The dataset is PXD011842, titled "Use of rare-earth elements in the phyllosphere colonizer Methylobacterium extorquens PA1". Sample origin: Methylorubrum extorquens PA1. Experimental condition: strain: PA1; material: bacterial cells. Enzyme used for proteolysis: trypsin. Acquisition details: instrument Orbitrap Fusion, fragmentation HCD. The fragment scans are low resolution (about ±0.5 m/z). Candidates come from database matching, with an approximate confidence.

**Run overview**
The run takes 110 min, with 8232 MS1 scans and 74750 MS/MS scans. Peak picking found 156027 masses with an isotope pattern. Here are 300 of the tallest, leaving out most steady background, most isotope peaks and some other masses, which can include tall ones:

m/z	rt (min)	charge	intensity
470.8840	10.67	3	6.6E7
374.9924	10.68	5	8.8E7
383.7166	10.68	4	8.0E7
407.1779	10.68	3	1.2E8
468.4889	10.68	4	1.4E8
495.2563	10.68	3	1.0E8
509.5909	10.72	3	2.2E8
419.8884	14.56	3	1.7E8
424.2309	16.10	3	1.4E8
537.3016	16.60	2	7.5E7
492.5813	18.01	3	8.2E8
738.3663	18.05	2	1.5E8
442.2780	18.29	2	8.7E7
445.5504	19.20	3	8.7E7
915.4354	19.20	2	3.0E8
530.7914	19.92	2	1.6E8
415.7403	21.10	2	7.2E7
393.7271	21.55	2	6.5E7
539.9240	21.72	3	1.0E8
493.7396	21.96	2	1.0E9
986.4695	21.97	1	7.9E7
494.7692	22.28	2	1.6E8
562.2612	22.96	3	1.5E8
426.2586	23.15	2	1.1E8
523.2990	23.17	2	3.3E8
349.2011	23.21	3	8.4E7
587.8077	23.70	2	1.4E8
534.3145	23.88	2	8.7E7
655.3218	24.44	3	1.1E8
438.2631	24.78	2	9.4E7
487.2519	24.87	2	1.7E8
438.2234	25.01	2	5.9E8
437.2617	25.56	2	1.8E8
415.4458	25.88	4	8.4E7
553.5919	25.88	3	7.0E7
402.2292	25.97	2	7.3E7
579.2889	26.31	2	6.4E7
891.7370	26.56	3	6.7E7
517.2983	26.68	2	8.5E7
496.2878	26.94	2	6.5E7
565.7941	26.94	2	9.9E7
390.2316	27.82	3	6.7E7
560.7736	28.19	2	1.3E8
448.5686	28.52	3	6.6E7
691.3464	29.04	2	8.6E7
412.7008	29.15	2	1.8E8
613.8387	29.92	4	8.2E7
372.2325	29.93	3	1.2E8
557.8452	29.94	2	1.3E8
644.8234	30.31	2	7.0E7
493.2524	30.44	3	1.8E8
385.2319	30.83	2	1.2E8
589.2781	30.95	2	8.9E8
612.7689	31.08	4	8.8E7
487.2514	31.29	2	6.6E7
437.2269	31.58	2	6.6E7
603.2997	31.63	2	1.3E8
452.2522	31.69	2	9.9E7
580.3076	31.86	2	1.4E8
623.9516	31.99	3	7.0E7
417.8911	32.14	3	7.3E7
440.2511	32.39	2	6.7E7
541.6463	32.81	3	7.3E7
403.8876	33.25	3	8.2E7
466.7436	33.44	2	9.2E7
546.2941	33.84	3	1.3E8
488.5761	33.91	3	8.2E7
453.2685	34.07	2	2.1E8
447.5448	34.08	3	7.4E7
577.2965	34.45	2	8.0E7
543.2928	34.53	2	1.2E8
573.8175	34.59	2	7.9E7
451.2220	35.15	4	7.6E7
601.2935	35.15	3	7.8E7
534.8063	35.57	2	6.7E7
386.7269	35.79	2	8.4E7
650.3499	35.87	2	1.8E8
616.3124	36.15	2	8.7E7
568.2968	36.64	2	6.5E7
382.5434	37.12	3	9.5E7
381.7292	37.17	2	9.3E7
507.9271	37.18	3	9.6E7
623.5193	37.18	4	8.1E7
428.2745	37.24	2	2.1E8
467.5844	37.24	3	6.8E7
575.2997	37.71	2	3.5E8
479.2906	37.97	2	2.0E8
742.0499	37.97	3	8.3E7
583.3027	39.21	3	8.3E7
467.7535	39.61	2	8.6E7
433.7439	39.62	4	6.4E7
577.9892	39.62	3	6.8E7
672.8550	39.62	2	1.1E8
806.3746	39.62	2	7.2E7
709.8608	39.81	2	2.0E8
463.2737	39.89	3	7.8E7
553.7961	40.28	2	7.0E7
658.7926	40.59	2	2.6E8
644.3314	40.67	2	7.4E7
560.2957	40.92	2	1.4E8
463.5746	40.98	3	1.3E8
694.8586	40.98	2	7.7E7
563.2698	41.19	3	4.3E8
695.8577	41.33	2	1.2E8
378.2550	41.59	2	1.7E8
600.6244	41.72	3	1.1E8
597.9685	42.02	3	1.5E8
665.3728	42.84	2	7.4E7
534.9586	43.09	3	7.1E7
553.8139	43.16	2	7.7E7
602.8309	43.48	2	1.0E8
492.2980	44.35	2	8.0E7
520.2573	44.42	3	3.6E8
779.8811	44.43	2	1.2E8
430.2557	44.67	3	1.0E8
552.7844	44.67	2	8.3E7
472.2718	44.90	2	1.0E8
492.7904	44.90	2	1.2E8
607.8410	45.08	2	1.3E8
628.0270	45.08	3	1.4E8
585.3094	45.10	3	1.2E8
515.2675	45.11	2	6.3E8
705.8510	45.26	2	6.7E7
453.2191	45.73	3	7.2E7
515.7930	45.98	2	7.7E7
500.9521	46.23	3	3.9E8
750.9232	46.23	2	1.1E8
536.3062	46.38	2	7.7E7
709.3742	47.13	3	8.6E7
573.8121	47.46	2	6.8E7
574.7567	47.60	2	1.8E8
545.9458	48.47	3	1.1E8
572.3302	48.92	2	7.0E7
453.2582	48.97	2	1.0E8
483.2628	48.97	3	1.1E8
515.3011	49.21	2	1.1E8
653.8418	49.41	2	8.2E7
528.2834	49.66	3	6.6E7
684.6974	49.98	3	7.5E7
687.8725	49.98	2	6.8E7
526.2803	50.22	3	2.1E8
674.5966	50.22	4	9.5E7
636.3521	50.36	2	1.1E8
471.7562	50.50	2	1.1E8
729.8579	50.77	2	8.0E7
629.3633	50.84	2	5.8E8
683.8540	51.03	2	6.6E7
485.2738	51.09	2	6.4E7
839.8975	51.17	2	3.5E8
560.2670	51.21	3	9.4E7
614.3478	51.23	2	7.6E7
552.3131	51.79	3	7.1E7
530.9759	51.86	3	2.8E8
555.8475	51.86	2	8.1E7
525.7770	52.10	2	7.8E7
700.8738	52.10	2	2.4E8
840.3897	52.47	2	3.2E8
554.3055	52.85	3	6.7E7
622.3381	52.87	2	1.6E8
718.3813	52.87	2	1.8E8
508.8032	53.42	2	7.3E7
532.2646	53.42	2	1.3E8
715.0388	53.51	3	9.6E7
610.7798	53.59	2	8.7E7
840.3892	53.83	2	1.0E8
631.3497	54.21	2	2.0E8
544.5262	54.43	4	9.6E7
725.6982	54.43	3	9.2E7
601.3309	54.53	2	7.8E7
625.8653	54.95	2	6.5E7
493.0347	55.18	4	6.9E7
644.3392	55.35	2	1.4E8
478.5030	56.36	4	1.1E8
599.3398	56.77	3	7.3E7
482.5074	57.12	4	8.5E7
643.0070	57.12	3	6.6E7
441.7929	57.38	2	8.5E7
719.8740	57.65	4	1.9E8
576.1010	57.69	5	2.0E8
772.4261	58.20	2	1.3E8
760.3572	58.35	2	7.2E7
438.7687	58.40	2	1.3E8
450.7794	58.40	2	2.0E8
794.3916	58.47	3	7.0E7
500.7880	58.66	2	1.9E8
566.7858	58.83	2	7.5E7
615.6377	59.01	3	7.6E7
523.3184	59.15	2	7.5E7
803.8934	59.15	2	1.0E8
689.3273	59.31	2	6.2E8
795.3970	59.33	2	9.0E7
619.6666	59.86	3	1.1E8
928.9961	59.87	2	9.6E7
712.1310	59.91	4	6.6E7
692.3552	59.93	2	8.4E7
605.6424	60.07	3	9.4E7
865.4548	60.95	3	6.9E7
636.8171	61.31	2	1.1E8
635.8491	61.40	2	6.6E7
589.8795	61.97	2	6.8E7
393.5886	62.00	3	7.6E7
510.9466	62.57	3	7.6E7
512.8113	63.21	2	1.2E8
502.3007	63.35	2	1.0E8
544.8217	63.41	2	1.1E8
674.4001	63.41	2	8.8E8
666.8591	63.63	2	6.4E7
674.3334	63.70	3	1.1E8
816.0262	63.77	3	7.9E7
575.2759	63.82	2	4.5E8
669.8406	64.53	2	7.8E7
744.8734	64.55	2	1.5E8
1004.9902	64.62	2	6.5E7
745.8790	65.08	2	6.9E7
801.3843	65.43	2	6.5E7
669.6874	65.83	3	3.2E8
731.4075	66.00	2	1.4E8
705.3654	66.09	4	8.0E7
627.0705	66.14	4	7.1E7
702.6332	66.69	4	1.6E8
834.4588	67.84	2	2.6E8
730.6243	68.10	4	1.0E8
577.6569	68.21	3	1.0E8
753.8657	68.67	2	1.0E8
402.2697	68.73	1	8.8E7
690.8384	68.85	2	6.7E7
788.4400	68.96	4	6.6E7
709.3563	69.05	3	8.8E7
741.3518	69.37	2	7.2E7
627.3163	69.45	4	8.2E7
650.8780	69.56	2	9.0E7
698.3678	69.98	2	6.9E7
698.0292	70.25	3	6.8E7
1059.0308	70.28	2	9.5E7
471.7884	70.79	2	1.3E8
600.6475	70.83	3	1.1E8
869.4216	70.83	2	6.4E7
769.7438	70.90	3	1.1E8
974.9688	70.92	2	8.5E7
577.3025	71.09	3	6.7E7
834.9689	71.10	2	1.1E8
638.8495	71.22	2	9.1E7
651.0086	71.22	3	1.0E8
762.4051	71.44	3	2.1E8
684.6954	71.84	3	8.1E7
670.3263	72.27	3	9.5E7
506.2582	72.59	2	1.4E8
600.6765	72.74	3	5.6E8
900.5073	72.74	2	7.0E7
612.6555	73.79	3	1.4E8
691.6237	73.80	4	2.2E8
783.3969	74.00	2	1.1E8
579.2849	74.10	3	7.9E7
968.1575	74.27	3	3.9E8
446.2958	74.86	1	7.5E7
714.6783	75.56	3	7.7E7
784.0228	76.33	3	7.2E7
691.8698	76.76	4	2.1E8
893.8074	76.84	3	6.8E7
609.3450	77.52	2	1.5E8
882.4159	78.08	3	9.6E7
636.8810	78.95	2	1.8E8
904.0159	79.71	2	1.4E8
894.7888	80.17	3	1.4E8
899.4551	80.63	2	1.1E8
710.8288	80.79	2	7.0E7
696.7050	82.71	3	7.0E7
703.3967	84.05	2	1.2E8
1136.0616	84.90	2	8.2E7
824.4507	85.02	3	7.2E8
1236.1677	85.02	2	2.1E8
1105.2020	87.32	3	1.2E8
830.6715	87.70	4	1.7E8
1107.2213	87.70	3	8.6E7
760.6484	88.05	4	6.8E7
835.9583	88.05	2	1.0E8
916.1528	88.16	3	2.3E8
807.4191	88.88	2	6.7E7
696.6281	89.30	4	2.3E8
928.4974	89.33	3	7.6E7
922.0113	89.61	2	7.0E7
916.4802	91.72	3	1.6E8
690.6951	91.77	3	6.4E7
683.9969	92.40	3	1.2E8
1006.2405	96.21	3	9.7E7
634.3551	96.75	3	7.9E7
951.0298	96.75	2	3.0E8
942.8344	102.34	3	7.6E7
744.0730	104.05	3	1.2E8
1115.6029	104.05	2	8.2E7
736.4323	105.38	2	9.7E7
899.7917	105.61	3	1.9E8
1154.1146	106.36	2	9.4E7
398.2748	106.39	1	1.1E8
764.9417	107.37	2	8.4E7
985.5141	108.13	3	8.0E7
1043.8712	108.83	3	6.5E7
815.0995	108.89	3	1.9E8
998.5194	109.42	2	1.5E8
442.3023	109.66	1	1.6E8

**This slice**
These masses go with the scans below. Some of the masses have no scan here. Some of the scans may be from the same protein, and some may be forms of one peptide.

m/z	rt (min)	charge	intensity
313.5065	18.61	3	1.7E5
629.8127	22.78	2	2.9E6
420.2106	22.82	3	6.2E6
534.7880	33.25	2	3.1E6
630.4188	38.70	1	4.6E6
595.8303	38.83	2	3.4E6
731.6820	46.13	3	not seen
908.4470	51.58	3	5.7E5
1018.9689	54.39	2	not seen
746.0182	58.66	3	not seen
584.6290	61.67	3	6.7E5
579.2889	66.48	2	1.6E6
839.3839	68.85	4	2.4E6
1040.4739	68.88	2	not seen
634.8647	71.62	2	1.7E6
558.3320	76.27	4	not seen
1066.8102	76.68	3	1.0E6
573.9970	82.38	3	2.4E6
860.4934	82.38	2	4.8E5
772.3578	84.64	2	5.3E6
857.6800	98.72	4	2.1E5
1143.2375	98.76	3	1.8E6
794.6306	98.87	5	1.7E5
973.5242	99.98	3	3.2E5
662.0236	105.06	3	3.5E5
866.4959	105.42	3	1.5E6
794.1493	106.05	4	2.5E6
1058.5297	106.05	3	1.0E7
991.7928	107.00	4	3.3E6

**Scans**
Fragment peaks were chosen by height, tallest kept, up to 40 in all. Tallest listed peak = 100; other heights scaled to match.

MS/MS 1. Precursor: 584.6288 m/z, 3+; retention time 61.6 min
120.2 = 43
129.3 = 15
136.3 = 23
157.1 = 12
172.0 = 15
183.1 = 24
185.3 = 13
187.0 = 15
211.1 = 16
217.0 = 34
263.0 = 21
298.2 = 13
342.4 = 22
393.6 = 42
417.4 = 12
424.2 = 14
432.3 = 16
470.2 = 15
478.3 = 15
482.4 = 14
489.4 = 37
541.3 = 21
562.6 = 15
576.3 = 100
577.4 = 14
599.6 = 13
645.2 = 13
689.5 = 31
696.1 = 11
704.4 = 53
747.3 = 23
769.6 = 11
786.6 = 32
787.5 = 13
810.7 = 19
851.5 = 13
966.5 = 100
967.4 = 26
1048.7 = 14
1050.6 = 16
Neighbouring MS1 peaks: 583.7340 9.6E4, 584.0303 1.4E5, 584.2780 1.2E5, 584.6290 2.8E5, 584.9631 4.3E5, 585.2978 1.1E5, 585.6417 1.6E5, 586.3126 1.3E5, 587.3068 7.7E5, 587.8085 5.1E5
Hits:
1) RPTDAYFDPLSGSGLR (almost certain, 99%)
Assignments: 966.5 (b8), 576.3 (y6), 704.4 (b6 or b13++), 120.2 (immonium F), 393.6 (y8++), 489.4 (y5), 217.0 (y4++), 786.6 (y8), 689.5 (y7), 967.4 (b8 M+1), 136.3 (immonium Y), 541.3 (b5), 432.3 (y4), 470.2 (b4), 129.3 (a1), 577.4 (y6 M+1), 1048.7 (y10), 787.5 (y8 M+1), 851.5 (b7), 157.1 (y1-H2O)

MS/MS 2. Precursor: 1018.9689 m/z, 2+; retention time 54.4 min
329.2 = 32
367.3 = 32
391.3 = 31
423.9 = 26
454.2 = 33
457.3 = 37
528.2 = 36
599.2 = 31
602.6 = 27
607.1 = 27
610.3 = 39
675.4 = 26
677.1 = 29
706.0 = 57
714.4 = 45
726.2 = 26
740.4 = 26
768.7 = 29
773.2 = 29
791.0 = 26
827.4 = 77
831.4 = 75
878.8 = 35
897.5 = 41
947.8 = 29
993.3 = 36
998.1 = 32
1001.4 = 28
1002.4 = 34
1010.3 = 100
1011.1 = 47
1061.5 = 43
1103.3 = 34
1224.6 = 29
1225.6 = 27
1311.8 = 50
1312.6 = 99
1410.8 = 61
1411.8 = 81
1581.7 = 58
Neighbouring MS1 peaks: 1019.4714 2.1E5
Hits:
1) GQEAAGIVSYDDGVFHSER (almost certain, 99%)
Assignments: 1010.3 (prec-H2O++), 831.4 (y7), 1410.8 (y12), 706.0 (y12++), 1311.8 (y11), 1061.5 (y9), 610.3 (b7-NH3), 457.3 (b5), 528.2 (y4), 391.3 (y3), 1224.6 (y10), 1225.6 (y10 M+1), 791.0 (y14++), 726.2 (b8), 675.4 (y5)

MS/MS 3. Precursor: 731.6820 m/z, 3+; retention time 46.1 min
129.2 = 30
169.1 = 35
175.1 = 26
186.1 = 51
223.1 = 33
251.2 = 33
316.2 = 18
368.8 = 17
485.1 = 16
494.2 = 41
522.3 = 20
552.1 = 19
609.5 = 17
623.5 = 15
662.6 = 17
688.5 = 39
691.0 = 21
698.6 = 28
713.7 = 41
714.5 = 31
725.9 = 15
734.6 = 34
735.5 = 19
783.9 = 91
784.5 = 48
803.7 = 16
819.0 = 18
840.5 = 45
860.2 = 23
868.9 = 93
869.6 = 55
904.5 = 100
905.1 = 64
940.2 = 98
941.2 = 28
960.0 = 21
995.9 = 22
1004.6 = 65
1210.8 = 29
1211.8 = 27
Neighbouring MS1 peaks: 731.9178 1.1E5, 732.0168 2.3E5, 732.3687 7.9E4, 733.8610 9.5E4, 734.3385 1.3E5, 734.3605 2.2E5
Hits:
1) GQEAAGIVSYDDGVFHSERR (almost certain, 99%)
Assignments: 904.5 (y16++), 940.2 (y17++), 868.9 (y15++), 783.9 (y13++), 1004.6 (y18++), 186.1 (b2), 840.5 (y14++), 494.2 (y8++), 169.1 (b2-NH3), 734.6 (y12++), 175.1 (y1), 860.2 (y15-H2O++ or y15-NH3++), 995.9 (y18-NH3++ or y18-H2O++), 691.0 (y11++), 552.1 (y9++), 609.5 (y10++), 623.5 (b13-H2O++)

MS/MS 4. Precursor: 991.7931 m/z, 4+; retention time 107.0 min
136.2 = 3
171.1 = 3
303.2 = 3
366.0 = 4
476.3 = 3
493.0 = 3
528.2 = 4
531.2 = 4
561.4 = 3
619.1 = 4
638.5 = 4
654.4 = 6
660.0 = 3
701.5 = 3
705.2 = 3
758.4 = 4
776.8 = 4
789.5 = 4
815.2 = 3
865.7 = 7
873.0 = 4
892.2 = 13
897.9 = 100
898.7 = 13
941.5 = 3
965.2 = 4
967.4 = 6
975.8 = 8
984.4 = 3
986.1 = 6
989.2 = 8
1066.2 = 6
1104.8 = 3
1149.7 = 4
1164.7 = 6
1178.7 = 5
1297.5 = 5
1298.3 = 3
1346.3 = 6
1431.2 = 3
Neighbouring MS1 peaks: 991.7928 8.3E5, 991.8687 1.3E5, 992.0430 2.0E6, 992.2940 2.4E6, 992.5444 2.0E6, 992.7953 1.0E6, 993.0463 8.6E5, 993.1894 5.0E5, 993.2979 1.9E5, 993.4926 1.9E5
Hits:
1) LIGVAAEEASYAVPPIGPVPASAYALAANSELILNDLKR (about even, 60%)
2) something unlisted (about even, 40%)
Assignments: 897.9 (y26+++), 654.4 (b7), 1297.5 (y25++), 758.4 (y6), 531.2 (y4), 136.2 (immonium Y), 303.2 (y2), 493.0 (y8++), 941.5 (b10)

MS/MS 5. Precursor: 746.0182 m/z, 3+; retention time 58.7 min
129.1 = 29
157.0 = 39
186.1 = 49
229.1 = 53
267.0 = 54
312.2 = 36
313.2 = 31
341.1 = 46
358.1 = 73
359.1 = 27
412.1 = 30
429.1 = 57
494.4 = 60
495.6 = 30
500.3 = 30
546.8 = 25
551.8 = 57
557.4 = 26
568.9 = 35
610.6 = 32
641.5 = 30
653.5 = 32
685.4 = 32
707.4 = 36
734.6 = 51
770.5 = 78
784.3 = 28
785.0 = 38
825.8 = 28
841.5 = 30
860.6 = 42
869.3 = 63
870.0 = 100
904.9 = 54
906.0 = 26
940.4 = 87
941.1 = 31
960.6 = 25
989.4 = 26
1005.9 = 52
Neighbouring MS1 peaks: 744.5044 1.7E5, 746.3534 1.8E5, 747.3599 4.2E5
Compared with scan 3, this peptide measures about 43.01 Da heavier. Recurring here: that scan's y8++, y9++, y12++, y13++, y15++, y16++ and y17++. Shifted by that mass: scan 3's b2 to 229.1.
Hits:
1) [Carbamyl]-GQEAAGIVSYDDGVFHSERR (highly likely, 85%)
2) something unlisted (less likely, 15%)
Assignments: 940.4 (y17++), 358.1 (b3), 869.3 (y15++), 494.4 (y8++), 551.8 (y9++), 429.1 (b4), 904.9 (y16++), 229.1 (b2), 734.6 (y12++), 157.0 (y1-H2O), 412.1 (b4-NH3), 500.3 (b5), 784.3 (y13++), 557.4 (b6)

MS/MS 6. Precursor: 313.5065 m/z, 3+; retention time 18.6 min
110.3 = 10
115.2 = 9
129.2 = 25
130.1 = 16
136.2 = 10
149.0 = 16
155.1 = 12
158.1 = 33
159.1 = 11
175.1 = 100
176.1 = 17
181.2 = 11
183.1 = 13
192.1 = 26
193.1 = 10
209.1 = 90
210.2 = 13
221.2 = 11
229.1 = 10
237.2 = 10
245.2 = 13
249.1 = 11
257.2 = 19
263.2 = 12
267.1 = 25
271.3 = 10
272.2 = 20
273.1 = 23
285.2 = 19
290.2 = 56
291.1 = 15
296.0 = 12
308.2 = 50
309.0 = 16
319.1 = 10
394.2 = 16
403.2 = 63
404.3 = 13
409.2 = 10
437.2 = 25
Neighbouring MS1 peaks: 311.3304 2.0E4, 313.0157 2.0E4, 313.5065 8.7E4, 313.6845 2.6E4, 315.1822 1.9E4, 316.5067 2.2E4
Hits:
1) AHVEVLDR (almost certain, 99%)
Assignments: 175.1 (y1), 209.1 (b2), 403.2 (y3), 290.2 (y2), 308.2 (b3), 158.1 (y1-NH3), 437.2 (b4), 273.1 (y2-NH3), 404.3 (y3 M+1)

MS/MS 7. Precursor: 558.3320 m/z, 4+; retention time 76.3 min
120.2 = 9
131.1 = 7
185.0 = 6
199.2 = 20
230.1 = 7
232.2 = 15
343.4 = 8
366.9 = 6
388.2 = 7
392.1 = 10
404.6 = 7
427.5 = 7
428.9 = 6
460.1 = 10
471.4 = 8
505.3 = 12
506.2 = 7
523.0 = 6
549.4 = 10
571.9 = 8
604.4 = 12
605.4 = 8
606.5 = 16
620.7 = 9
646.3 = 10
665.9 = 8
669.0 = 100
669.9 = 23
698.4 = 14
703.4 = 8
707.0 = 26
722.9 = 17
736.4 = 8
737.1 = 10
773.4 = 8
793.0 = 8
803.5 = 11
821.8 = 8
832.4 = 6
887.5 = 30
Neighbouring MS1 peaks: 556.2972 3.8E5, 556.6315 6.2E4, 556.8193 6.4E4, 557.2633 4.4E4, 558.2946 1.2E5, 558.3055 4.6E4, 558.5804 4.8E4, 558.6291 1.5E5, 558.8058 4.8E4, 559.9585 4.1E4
Hits:
1) LIGARDPLGIRPLVLGELDGR (almost certain, 99%)
Assignments: 669.0 (y19+++ or y12++), 199.2 (a2), 232.2 (y2), 698.4 (y13++), 803.5 (y15++), 646.3 (y6), 460.1 (y4), 736.4 (b14++), 821.8 (b16++), 793.0 (b15++)

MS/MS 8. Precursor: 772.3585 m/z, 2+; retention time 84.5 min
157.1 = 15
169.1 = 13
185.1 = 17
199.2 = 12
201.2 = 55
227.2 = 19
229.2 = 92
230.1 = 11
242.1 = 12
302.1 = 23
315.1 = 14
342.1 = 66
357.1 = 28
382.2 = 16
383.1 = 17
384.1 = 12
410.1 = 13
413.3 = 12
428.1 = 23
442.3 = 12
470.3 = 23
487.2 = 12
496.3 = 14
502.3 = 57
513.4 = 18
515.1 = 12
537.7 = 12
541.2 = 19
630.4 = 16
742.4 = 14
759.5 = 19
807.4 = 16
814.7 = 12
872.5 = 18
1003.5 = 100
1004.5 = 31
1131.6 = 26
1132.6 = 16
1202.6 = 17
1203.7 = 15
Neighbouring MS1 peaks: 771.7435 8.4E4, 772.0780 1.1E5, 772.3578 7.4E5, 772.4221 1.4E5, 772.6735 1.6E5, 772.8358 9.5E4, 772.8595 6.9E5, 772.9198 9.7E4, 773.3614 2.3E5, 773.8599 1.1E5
Hits:
1) DLLAGAPVC[Carbamidomethyl]C[Carbamidomethyl]LMSH (almost certain, 99%)
Assignments: 1003.5 (y8), 229.2 (b2), 342.1 (b3), 502.3 (y8++), 201.2 (a2), 1004.5 (y8 M+1), 1131.6 (y10), 470.3 (b5), 541.2 (b6), 513.4 (a6), 1202.6 (y11), 807.4 (y6), 1132.6 (y10 M+1), 1203.7 (y11 M+1), 413.3 (b4), 487.2 (y4), 442.3 (a5)

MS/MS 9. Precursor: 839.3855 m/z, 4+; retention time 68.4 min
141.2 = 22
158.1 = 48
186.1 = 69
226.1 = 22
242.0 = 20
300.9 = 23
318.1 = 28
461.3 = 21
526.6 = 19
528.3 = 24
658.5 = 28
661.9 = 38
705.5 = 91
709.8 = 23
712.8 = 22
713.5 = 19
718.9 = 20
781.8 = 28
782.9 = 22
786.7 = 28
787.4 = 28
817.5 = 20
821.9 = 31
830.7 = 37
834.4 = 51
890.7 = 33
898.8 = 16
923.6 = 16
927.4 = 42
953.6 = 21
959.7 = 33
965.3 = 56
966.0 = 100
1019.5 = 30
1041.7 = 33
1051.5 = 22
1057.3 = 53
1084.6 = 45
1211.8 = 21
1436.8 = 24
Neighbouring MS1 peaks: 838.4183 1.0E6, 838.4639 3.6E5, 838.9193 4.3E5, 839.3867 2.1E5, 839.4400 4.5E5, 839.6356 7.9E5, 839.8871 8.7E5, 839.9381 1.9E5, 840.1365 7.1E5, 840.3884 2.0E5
Hits:
1) NADC[Carbamidomethyl]PQYTDHC[Carbamidomethyl]FTGDYPTGLTDLAIAGPKR (highly likely, 90%)
Assignments: 705.5 (y14++), 186.1 (b2), 1057.3 (y28+++), 834.4 (b14++), 158.1 (a2), 1041.7 (y10), 890.7 (y24+++), 786.7 (y15++), 528.3 (y5), 300.9 (b3), 1211.8 (y12), 461.3 (b4), 923.6 (y18++ or y9-NH3)

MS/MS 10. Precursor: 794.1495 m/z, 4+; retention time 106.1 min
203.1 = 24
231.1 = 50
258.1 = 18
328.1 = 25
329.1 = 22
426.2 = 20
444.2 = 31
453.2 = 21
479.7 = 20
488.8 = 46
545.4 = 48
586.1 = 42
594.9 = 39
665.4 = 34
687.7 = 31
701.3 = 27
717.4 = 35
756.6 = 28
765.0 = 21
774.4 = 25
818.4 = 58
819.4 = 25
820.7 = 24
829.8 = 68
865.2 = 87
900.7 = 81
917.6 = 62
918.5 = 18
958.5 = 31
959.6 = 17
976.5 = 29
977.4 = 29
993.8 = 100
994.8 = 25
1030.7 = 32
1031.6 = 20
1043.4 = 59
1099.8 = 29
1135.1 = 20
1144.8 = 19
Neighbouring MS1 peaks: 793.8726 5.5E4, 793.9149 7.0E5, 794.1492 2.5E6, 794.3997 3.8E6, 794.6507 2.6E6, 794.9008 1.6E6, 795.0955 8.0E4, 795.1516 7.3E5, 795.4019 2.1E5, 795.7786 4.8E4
Hits:
1) TETGGSATSLALVDAAAEQAADLIVTGAYGHGR (almost certain, 99%)
Assignments: 993.8 (y20++), 865.2 (y17++), 900.7 (y18++), 829.8 (y16++), 917.6 (y9), 1043.4 (y21++), 818.4 (y8), 231.1 (b2), 717.4 (y7), 665.4 (y13++), 1030.7 (y10), 958.5 (b21++ or b11-H2O), 976.5 (b11), 1099.8 (y22++), 819.4 (y8 M+1), 774.4 (b9-H2O), 765.0 (y15++), 453.2 (b10++), 1031.6 (y10 M+1), 1135.1 (y23++), 426.2 (y4), 918.5 (y9 M+1)

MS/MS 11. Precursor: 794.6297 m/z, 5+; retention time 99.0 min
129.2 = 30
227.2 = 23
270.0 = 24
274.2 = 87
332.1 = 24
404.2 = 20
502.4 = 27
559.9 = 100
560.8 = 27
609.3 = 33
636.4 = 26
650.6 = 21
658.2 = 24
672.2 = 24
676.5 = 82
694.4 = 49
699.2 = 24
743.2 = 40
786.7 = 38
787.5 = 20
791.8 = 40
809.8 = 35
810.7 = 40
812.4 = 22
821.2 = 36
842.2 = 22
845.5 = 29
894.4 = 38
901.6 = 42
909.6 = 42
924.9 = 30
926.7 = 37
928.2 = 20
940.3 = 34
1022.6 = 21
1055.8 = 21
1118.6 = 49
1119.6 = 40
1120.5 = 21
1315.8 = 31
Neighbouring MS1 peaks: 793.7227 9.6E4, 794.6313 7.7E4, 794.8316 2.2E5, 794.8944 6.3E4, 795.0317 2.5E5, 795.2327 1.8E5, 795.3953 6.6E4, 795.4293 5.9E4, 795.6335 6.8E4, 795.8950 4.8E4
Hits: no peptide assigned

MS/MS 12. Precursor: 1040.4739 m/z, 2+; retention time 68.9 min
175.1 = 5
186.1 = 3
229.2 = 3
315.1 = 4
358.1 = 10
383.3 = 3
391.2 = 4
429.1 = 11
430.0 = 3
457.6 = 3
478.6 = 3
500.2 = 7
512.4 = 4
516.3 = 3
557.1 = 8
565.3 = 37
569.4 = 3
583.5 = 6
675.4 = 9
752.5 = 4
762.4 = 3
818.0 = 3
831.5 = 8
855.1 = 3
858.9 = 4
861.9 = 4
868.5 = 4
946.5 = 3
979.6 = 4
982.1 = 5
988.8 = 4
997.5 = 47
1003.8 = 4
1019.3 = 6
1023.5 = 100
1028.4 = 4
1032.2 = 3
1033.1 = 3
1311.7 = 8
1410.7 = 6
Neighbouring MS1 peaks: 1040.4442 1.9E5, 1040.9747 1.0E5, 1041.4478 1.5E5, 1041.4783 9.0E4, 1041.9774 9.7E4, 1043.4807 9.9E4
Relative to scan 2, this peptide measures about 43.01 Da heavier. Recurring here: scan 2's y3, y5, y7, y11 and y12. Moved by the same mass: that scan's b5 to 500.2.
Hits:
1) [Carbamyl]-GQEAAGIVSYDDGVFHSER (highly likely, 85%)
2) something unlisted (less likely, 15%)
Assignments: 429.1 (b4), 358.1 (b3), 675.4 (y5), 831.5 (y7), 557.1 (b6), 1311.7 (y11), 500.2 (b5), 1410.7 (y12), 1019.3 (b10), 175.1 (y1), 861.9 (y16++), 391.2 (y3), 752.5 (b8-NH3), 946.5 (y8), 229.2 (b2), 762.4 (y13++), 430.0 (b4 M+1)

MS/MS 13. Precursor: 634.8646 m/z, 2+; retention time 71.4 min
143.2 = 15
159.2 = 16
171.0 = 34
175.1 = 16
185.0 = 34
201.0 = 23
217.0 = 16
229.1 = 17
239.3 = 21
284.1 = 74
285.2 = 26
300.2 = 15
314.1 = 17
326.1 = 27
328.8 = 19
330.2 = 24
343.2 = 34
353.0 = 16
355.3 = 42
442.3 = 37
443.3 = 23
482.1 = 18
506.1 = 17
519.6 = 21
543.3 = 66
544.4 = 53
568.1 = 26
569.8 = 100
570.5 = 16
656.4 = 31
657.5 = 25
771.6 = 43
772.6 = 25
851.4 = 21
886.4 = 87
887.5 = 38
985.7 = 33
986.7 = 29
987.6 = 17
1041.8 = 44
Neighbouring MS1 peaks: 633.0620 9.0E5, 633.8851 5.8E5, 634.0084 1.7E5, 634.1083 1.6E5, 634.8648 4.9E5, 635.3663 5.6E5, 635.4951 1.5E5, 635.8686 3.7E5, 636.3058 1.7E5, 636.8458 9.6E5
Hits:
1) LGLVDDLTVPAR (almost certain, 99%)
Assignments: 886.4 (y8), 284.1 (b3), 543.3 (y5), 771.6 (y7), 355.3 (a4), 887.5 (y8 M+1), 442.3 (y4), 343.2 (y3), 171.0 (b2), 985.7 (y9), 656.4 (y6), 326.1 (y3-NH3), 772.6 (y7 M+1), 328.8 (y6++), 229.1 (y2-NH3), 175.1 (y1), 143.2 (a2)

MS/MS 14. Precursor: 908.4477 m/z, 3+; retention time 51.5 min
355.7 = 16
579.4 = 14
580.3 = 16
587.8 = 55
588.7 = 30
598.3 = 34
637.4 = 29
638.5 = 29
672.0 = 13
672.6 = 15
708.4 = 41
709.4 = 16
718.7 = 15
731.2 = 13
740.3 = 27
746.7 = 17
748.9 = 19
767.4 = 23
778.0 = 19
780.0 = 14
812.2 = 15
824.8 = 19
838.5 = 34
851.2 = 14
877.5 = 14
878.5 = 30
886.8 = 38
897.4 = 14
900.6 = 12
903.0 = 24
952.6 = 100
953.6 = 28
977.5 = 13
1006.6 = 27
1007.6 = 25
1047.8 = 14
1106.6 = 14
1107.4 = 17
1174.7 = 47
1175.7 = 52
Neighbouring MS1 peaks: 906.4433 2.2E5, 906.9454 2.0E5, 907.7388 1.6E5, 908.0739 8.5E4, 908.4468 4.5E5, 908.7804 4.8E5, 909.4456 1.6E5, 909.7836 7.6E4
Hits:
1) RPLDDVAANPGSGGGGGAPAGAGIAGGGGFSR (highly likely, 90%)
Assignments: 952.6 (b9), 587.8 (y14++), 1175.7 (b12-H2O), 1174.7 (y14), 708.4 (y8), 886.8 (y23++), 838.5 (b8), 878.5 (y10), 637.4 (y7), 953.6 (b9 M+1), 1006.6 (y12), 740.3 (b17++), 580.3 (y6), 709.4 (y8 M+1), 1106.6 (b11), 877.5 (y23-H2O++)

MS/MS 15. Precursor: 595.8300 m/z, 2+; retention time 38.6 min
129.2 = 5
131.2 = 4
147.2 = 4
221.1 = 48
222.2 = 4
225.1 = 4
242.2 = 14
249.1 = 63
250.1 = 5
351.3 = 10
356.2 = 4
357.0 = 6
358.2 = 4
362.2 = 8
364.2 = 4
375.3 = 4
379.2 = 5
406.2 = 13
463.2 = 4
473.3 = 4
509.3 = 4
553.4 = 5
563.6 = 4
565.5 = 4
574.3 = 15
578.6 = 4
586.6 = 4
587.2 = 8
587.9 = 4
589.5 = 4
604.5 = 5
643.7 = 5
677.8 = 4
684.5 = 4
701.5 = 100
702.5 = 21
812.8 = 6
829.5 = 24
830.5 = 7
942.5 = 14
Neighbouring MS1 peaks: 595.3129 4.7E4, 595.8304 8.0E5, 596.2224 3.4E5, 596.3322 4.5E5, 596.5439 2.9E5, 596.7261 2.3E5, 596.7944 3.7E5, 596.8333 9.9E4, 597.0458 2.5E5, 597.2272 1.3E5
Hits:
1) TFIQPTQTVR (almost certain, 99%)
Assignments: 701.5 (y6), 249.1 (b2), 221.1 (a2), 829.5 (y7), 702.5 (y6 M+1), 942.5 (y8), 406.2 (y7-H2O++), 351.3 (y6++), 362.2 (b3), 830.5 (y7 M+1), 604.5 (y5), 473.3 (b4-NH3), 375.3 (y3)

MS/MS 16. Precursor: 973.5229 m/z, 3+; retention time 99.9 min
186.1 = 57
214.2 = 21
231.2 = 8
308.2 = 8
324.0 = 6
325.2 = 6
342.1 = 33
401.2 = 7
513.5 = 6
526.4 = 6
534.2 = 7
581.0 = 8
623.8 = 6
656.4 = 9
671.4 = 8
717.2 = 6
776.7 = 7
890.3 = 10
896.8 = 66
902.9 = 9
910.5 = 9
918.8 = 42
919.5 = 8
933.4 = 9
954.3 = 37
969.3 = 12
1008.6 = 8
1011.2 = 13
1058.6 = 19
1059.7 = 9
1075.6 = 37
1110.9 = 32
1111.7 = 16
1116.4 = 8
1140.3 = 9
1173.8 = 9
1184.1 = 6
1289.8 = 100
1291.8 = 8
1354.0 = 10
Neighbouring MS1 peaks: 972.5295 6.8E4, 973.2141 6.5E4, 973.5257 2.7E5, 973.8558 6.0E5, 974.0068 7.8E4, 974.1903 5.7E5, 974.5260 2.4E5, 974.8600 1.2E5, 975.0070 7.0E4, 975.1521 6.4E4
Hits:
1) NVQPLFAELAGGGLAVAHN[Deamidated]GNLTNALSIR (highly likely, 85%)
2) something unlisted (less likely, 15%)
Assignments: 186.1 (a2), 918.8 (y19++), 954.3 (y20++), 342.1 (b3), 1110.9 (y23++), 214.2 (b2), 1058.6 (y10), 890.3 (y18++), 902.9 (y27+++), 1173.8 (y11), 1059.7 (y10 M+1), 671.4 (a6), 776.7 (y15++), 534.2 (b5-H2O), 1184.1 (y24++), 325.2 (b3-NH3), 717.2 (y22+++)

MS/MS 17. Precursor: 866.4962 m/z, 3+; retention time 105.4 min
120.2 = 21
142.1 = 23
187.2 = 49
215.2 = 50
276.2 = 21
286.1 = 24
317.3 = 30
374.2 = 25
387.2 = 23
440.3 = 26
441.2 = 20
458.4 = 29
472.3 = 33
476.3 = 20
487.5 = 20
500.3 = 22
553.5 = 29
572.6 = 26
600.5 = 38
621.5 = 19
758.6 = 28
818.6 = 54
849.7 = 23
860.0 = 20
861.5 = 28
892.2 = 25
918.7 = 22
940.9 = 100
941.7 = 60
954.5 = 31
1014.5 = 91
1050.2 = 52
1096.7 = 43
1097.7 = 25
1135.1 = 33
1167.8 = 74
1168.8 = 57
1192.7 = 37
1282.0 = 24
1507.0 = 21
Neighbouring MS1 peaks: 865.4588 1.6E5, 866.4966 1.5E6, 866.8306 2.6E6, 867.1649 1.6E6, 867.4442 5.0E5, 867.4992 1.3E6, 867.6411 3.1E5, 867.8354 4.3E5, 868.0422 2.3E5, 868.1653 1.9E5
Hits:
1) LTDGLAFPYLLLLASGGHTQLVAVK (almost certain, 99%)
Assignments: 940.9 (y18++), 1014.5 (y19++), 1167.8 (y12), 1168.8 (y12 M+1), 215.2 (b2), 187.2 (a2), 1096.7 (y11), 1135.1 (y22++), 317.3 (y3), 553.5 (b6-H2O), 758.6 (y7), 1097.7 (y11 M+1), 892.2 (y17++), 286.1 (b6++), 387.2 (b4), 500.3 (b5), 1507.0 (y15), 120.2 (immonium F)

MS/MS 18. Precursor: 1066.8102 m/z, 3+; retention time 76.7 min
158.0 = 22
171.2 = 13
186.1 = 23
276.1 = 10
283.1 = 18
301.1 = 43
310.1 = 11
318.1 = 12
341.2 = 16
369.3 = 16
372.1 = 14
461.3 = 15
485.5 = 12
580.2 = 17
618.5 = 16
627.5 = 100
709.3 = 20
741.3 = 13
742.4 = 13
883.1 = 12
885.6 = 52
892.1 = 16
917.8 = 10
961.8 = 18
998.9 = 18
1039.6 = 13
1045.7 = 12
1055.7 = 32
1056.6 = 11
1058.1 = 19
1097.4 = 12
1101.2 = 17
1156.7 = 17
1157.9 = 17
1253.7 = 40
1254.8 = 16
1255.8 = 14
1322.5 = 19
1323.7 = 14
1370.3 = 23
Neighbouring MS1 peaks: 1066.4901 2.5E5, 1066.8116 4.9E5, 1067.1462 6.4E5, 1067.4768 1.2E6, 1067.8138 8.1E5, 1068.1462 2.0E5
Compared with scan 9, the neutral mass is about 156.10 Da lighter. Shared peaks include scan 9's b2, b3 and b4. Moved by the same mass, divided by the ion's charge: scan 9's y10 to 885.6 (y9 here), y12 to 1055.7 (y11 here), y14++ to 627.5 (y13++ here).
Hits:
1) NADC[Carbamidomethyl]PQYTDHC[Carbamidomethyl]FTGDYPTGLTDLAIAGPK (highly likely, 90%)
Assignments: 627.5 (y13++), 885.6 (y9), 301.1 (b3), 1253.7 (y13), 1055.7 (y11), 186.1 (b2), 709.3 (y14++), 1322.5 (b23++), 283.1 (b3-H2O), 1101.2 (b19++), 1157.9 (b20++), 1156.7 (y12), 1254.8 (y13 M+1), 892.1 (b15++), 461.3 (b4), 485.5 (y5), 1056.6 (y11 M+1)

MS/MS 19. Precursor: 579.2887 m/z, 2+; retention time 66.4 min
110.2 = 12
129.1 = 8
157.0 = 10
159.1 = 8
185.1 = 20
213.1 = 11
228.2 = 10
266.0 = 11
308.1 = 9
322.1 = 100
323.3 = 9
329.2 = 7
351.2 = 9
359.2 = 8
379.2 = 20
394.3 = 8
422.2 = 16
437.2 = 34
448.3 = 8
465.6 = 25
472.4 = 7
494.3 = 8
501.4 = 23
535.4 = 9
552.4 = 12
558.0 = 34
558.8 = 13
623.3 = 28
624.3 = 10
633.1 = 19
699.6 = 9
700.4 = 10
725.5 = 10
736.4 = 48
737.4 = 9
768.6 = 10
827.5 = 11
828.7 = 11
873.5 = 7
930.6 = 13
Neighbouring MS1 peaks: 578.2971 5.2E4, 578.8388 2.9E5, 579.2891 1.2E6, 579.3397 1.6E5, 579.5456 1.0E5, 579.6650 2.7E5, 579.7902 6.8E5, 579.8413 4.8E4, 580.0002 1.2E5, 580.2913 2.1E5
Hits:
1) [Carbamyl]-LAGHLADDFR (highly likely, 90%)
Assignments: 322.1 (y2), 736.4 (y6), 437.2 (y3), 623.3 (y5), 501.4 (y9++), 422.2 (b4), 930.6 (y8), 552.4 (y4), 110.2 (immonium H), 624.3 (y5 M+1), 157.0 (b1), 228.2 (b2), 535.4 (b5), 737.4 (y6 M+1), 129.1 (a1), 394.3 (a4), 873.5 (y7)

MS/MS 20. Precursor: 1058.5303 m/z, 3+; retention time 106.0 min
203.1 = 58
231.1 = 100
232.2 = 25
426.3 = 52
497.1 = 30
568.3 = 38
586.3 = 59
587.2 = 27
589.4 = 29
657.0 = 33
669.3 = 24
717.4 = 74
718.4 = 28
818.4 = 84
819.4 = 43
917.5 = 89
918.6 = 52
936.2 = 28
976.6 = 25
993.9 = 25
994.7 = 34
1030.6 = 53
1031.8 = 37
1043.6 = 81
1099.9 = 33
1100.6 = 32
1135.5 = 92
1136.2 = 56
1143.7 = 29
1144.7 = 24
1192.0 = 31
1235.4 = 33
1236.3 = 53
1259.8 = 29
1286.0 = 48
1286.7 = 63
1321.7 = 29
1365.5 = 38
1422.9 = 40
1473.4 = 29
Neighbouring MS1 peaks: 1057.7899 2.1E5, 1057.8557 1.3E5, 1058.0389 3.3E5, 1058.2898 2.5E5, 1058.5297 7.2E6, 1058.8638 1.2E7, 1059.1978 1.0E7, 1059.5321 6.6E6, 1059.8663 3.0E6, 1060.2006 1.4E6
Same neutral mass as scan 10, in a different charge state and at about the same time. Recurring here: scan 10's y4, y7, y8, y9, y10, y20++, y22++ and y23++.
Hits:
1) TETGGSATSLALVDAAAEQAADLIVTGAYGHGR (almost certain, 99%)
Assignments: 231.1 (b2), 1135.5 (y23++), 917.5 (y9), 818.4 (y8), 717.4 (y7), 586.3 (b7-H2O), 203.1 (a2), 1030.6 (y10), 918.6 (y9 M+1), 426.3 (y4), 1286.0 (y26++), 819.4 (y8 M+1), 1031.8 (y10 M+1), 1099.9 (y22++), 1235.4 (y25++), 1192.0 (y24++), 1143.7 (y11), 589.4 (y5), 936.2 (y19++), 718.4 (y7 M+1), 587.2 (b7-H2O M+1), 976.6 (b11), 993.9 (y20++), 232.2 (y2), 1144.7 (y11 M+1)

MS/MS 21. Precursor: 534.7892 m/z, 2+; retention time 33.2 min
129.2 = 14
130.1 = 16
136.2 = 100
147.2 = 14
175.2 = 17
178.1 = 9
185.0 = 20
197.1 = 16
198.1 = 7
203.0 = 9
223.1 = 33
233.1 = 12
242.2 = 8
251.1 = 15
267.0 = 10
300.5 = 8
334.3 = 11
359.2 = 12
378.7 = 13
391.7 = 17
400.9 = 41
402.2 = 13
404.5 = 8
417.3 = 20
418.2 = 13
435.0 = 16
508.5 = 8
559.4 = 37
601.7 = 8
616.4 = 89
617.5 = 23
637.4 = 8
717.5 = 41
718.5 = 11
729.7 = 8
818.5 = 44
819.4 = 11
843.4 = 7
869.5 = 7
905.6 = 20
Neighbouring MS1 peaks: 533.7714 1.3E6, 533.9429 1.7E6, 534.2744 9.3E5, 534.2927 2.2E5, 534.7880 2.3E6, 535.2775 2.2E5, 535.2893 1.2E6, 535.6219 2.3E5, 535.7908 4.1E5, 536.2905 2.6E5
Hits:
1) YSTTGGTILR (almost certain, 99%)
Assignments: 616.4 (y6), 818.5 (y8), 400.9 (y8-H2O++), 717.5 (y7), 559.4 (y5), 223.1 (a2), 617.5 (y6 M+1), 905.6 (y9), 175.2 (y1), 251.1 (b2), 233.1 (b2-H2O), 359.2 (y7++), 819.4 (y8 M+1), 718.5 (y7 M+1), 334.3 (b3-H2O)

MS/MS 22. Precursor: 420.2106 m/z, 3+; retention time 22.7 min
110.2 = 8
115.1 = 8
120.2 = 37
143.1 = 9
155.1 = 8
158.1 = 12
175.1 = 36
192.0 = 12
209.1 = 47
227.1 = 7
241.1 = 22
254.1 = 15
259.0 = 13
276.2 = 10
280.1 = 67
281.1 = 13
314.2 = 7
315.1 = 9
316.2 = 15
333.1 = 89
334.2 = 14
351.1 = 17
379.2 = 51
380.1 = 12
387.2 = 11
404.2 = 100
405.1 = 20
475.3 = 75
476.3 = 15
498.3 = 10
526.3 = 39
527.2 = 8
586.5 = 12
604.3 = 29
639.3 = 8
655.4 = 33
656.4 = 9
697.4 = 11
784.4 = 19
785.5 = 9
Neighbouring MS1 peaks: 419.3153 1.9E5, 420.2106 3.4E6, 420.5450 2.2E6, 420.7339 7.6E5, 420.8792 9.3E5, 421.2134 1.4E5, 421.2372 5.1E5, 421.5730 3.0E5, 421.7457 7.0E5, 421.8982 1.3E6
Hits:
1) AHAVFEEAAGTR (almost certain, 99%)
Assignments: 404.2 (y4), 333.1 (y3), 475.3 (y5), 280.1 (b3), 379.2 (b4), 209.1 (b2), 526.3 (b5), 120.2 (immonium F), 175.1 (y1), 655.4 (b6), 604.3 (y6), 405.1 (y4 M+1), 784.4 (b7), 476.3 (y5 M+1), 316.2 (y3-NH3), 158.1 (y1-NH3), 380.1 (b4 M+1), 387.2 (y4-NH3), 276.2 (y2), 498.3 (a5), 785.5 (b7 M+1), 656.4 (b6 M+1), 315.1 (y3-H2O), 110.2 (immonium H), 527.2 (b5 M+1)

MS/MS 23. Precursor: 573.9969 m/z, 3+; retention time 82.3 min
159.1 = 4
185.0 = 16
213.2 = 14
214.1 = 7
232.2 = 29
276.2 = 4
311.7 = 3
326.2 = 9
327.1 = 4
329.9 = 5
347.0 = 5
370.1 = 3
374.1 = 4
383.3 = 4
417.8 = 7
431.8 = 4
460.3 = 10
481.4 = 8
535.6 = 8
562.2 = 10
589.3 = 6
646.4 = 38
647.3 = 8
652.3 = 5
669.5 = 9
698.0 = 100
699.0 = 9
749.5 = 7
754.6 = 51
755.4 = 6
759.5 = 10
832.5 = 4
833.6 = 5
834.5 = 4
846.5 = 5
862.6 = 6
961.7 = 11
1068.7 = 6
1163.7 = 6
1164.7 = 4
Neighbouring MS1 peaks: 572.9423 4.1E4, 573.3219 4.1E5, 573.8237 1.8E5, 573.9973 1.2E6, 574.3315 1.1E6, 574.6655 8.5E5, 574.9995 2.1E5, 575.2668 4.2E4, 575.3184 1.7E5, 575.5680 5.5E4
Relative to scan 7, this peptide measures about 510.33 Da lighter. Shared peaks include scan 7's y2, y4, y6 and y13++. Moved by the same mass, divided by the ion's charge: that scan's b14++ to 481.4 (b9++ here).
Hits:
1) DPLGIRPLVLGELDGR (almost certain, 99%)
Assignments: 698.0 (y13++), 754.6 (y14++), 646.4 (y6), 232.2 (y2), 185.0 (a2), 213.2 (b2), 961.7 (b9), 759.5 (y7), 460.3 (y4), 669.5 (y12++), 326.2 (b3), 647.3 (y6 M+1), 481.4 (b9++), 749.5 (b7), 862.6 (b8), 1068.7 (y10), 589.3 (y5), 652.3 (b6), 383.3 (b4), 431.8 (b8++)

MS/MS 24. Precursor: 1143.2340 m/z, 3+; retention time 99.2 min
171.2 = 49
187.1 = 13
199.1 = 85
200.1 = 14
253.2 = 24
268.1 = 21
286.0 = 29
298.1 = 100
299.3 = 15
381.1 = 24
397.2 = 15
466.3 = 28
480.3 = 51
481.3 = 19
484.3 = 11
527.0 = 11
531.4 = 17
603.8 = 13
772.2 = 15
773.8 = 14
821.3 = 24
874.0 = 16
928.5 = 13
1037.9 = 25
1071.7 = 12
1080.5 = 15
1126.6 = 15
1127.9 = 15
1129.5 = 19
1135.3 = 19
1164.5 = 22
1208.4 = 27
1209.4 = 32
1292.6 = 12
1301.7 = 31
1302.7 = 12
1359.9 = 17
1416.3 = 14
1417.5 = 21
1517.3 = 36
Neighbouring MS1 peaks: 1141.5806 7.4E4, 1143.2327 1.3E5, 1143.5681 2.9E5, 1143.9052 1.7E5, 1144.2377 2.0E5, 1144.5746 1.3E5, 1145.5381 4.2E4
Hits:
1) VVVVSIDDGESADDTADVVGFLQAHDIEATAIR (highly likely, 90%)
Assignments: 298.1 (b3), 199.1 (b2), 171.2 (a2), 466.3 (b5-H2O), 1208.4 (y23++), 1164.5 (y22++), 1129.5 (y21++), 531.4 (y5), 397.2 (b4), 1416.3 (y27++), 1071.7 (y20++), 1292.6 (y25-NH3++ or y25-H2O++), 484.3 (b5)

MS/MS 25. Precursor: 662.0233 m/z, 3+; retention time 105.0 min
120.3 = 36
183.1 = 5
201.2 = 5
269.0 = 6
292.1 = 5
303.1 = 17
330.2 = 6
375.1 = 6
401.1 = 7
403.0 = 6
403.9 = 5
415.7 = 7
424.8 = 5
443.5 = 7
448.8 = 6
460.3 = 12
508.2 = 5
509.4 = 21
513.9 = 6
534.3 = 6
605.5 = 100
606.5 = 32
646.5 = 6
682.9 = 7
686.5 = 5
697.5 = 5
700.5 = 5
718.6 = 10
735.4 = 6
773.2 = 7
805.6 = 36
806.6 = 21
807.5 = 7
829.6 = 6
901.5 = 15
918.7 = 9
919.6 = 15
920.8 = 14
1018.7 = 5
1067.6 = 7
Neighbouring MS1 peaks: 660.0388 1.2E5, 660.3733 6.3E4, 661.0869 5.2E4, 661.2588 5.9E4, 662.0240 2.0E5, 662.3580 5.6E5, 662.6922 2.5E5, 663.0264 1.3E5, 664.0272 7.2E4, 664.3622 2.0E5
Hits:
1) QYIGADSLAFLSIPGLYR (highly likely, 90%)
Assignments: 605.5 (y5), 805.6 (y7), 120.3 (immonium F), 606.5 (y5 M+1), 806.6 (y7 M+1), 303.1 (y5++), 901.5 (b9-H2O), 919.6 (b9), 460.3 (b9++), 718.6 (y6), 918.7 (y8), 735.4 (b7), 700.5 (y6-H2O)

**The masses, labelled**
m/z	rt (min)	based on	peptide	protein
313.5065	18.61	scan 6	AHVEVLDR	tsaD
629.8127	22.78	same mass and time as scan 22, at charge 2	AHAVFEEAAGTR	Universal stress protein (A0AAX3WF04)
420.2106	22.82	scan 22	AHAVFEEAAGTR	Universal stress protein (A0AAX3WF04)
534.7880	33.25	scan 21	YSTTGGTILR	purF
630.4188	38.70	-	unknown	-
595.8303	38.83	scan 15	TFIQPTQTVR	purF
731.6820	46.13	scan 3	GQEAAGIVSYDDGVFHSERR	purF
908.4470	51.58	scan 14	RPLDDVAANPGSGGGGGAPAGAGIAGGGGFSR	1,3-beta-glucanase (A0AAX3W9U4)
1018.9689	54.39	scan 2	GQEAAGIVSYDDGVFHSER	purF
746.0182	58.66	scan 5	[Carbamyl]-GQEAAGIVSYDDGVFHSERR	purF
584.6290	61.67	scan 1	RPTDAYFDPLSGSGLR	1,3-beta-glucanase (A0AAX3W9U4)
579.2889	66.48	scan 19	[Carbamyl]-LAGHLADDFR	Universal stress protein (A0AAX3WF04)
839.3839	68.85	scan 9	NADC[Carbamidomethyl]PQYTDHC[Carbamidomethyl]FTGDYPTGLTDLAIAGPKR	purF
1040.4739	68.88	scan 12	[Carbamyl]-GQEAAGIVSYDDGVFHSER	purF
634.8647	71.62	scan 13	LGLVDDLTVPAR	tsaD
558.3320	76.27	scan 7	LIGARDPLGIRPLVLGELDGR	purF
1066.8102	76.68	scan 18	NADC[Carbamidomethyl]PQYTDHC[Carbamidomethyl]FTGDYPTGLTDLAIAGPK	purF
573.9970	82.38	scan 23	DPLGIRPLVLGELDGR	purF
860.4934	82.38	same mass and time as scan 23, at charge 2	DPLGIRPLVLGELDGR	purF
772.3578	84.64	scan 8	DLLAGAPVC[Carbamidomethyl]C[Carbamidomethyl]LMSH	Universal stress protein (A0AAX3WF04)
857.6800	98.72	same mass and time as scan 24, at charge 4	VVVVSIDDGESADDTADVVGFLQAHDIEATAIR	Universal stress protein (A0AAX3WF04)
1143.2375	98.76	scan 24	VVVVSIDDGESADDTADVVGFLQAHDIEATAIR	Universal stress protein (A0AAX3WF04)
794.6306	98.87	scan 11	unknown	-
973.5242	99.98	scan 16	NVQPLFAELAGGGLAVAHN[Deamidated]GNLTNALSIR	purF
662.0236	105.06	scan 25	QYIGADSLAFLSIPGLYR	purF
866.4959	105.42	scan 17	LTDGLAFPYLLLLASGGHTQLVAVK	tsaD
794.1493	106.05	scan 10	TETGGSATSLALVDAAAEQAADLIVTGAYGHGR	Universal stress protein (A0AAX3WF04)
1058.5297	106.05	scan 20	TETGGSATSLALVDAAAEQAADLIVTGAYGHGR	Universal stress protein (A0AAX3WF04)
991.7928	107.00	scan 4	LIGVAAEEASYAVPPIGPVPASAYALAANSELILNDLKR (uncertain)	Universal stress protein (A0AAX3WF04), if the peptide is right

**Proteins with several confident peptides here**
- Scans 1 and 14: 2 peptides of 1,3-beta-glucanase (KEC54_15685, A0AAX3W9U4, Methylorubrum extorquens). These scans cover residues 120-167 of its 167 residues.
- Scans 2, 3, 5, 7, 9, 12, 15, 16, 18, 21, 23 and 25: 10 peptides of Amidophosphoribosyltransferase (purF, A0A1S1P706, Methylorubrum extorquens). These scans cover residues 50-69, 97-135, 191-211, 335-344, 429-446 and 454-483 of its 491 residues.
- Scans 6, 13 and 17: 3 peptides of tRNA N6-adenosine threonylcarbamoyltransferase (tsaD, A9W0N8, Methylorubrum extorquens). These scans cover residues 54-61, 125-149 and 324-335 of its 347 residues.
- Scans 8, 10, 19, 20, 22 and 24: 5 peptides of Universal stress protein (KEC54_19240, A0AAX3WF04, Methylorubrum extorquens). These scans cover residues 22-31, 73-84, 180-245 and 257-270 of its 270 residues. Scan 4 may belong here too.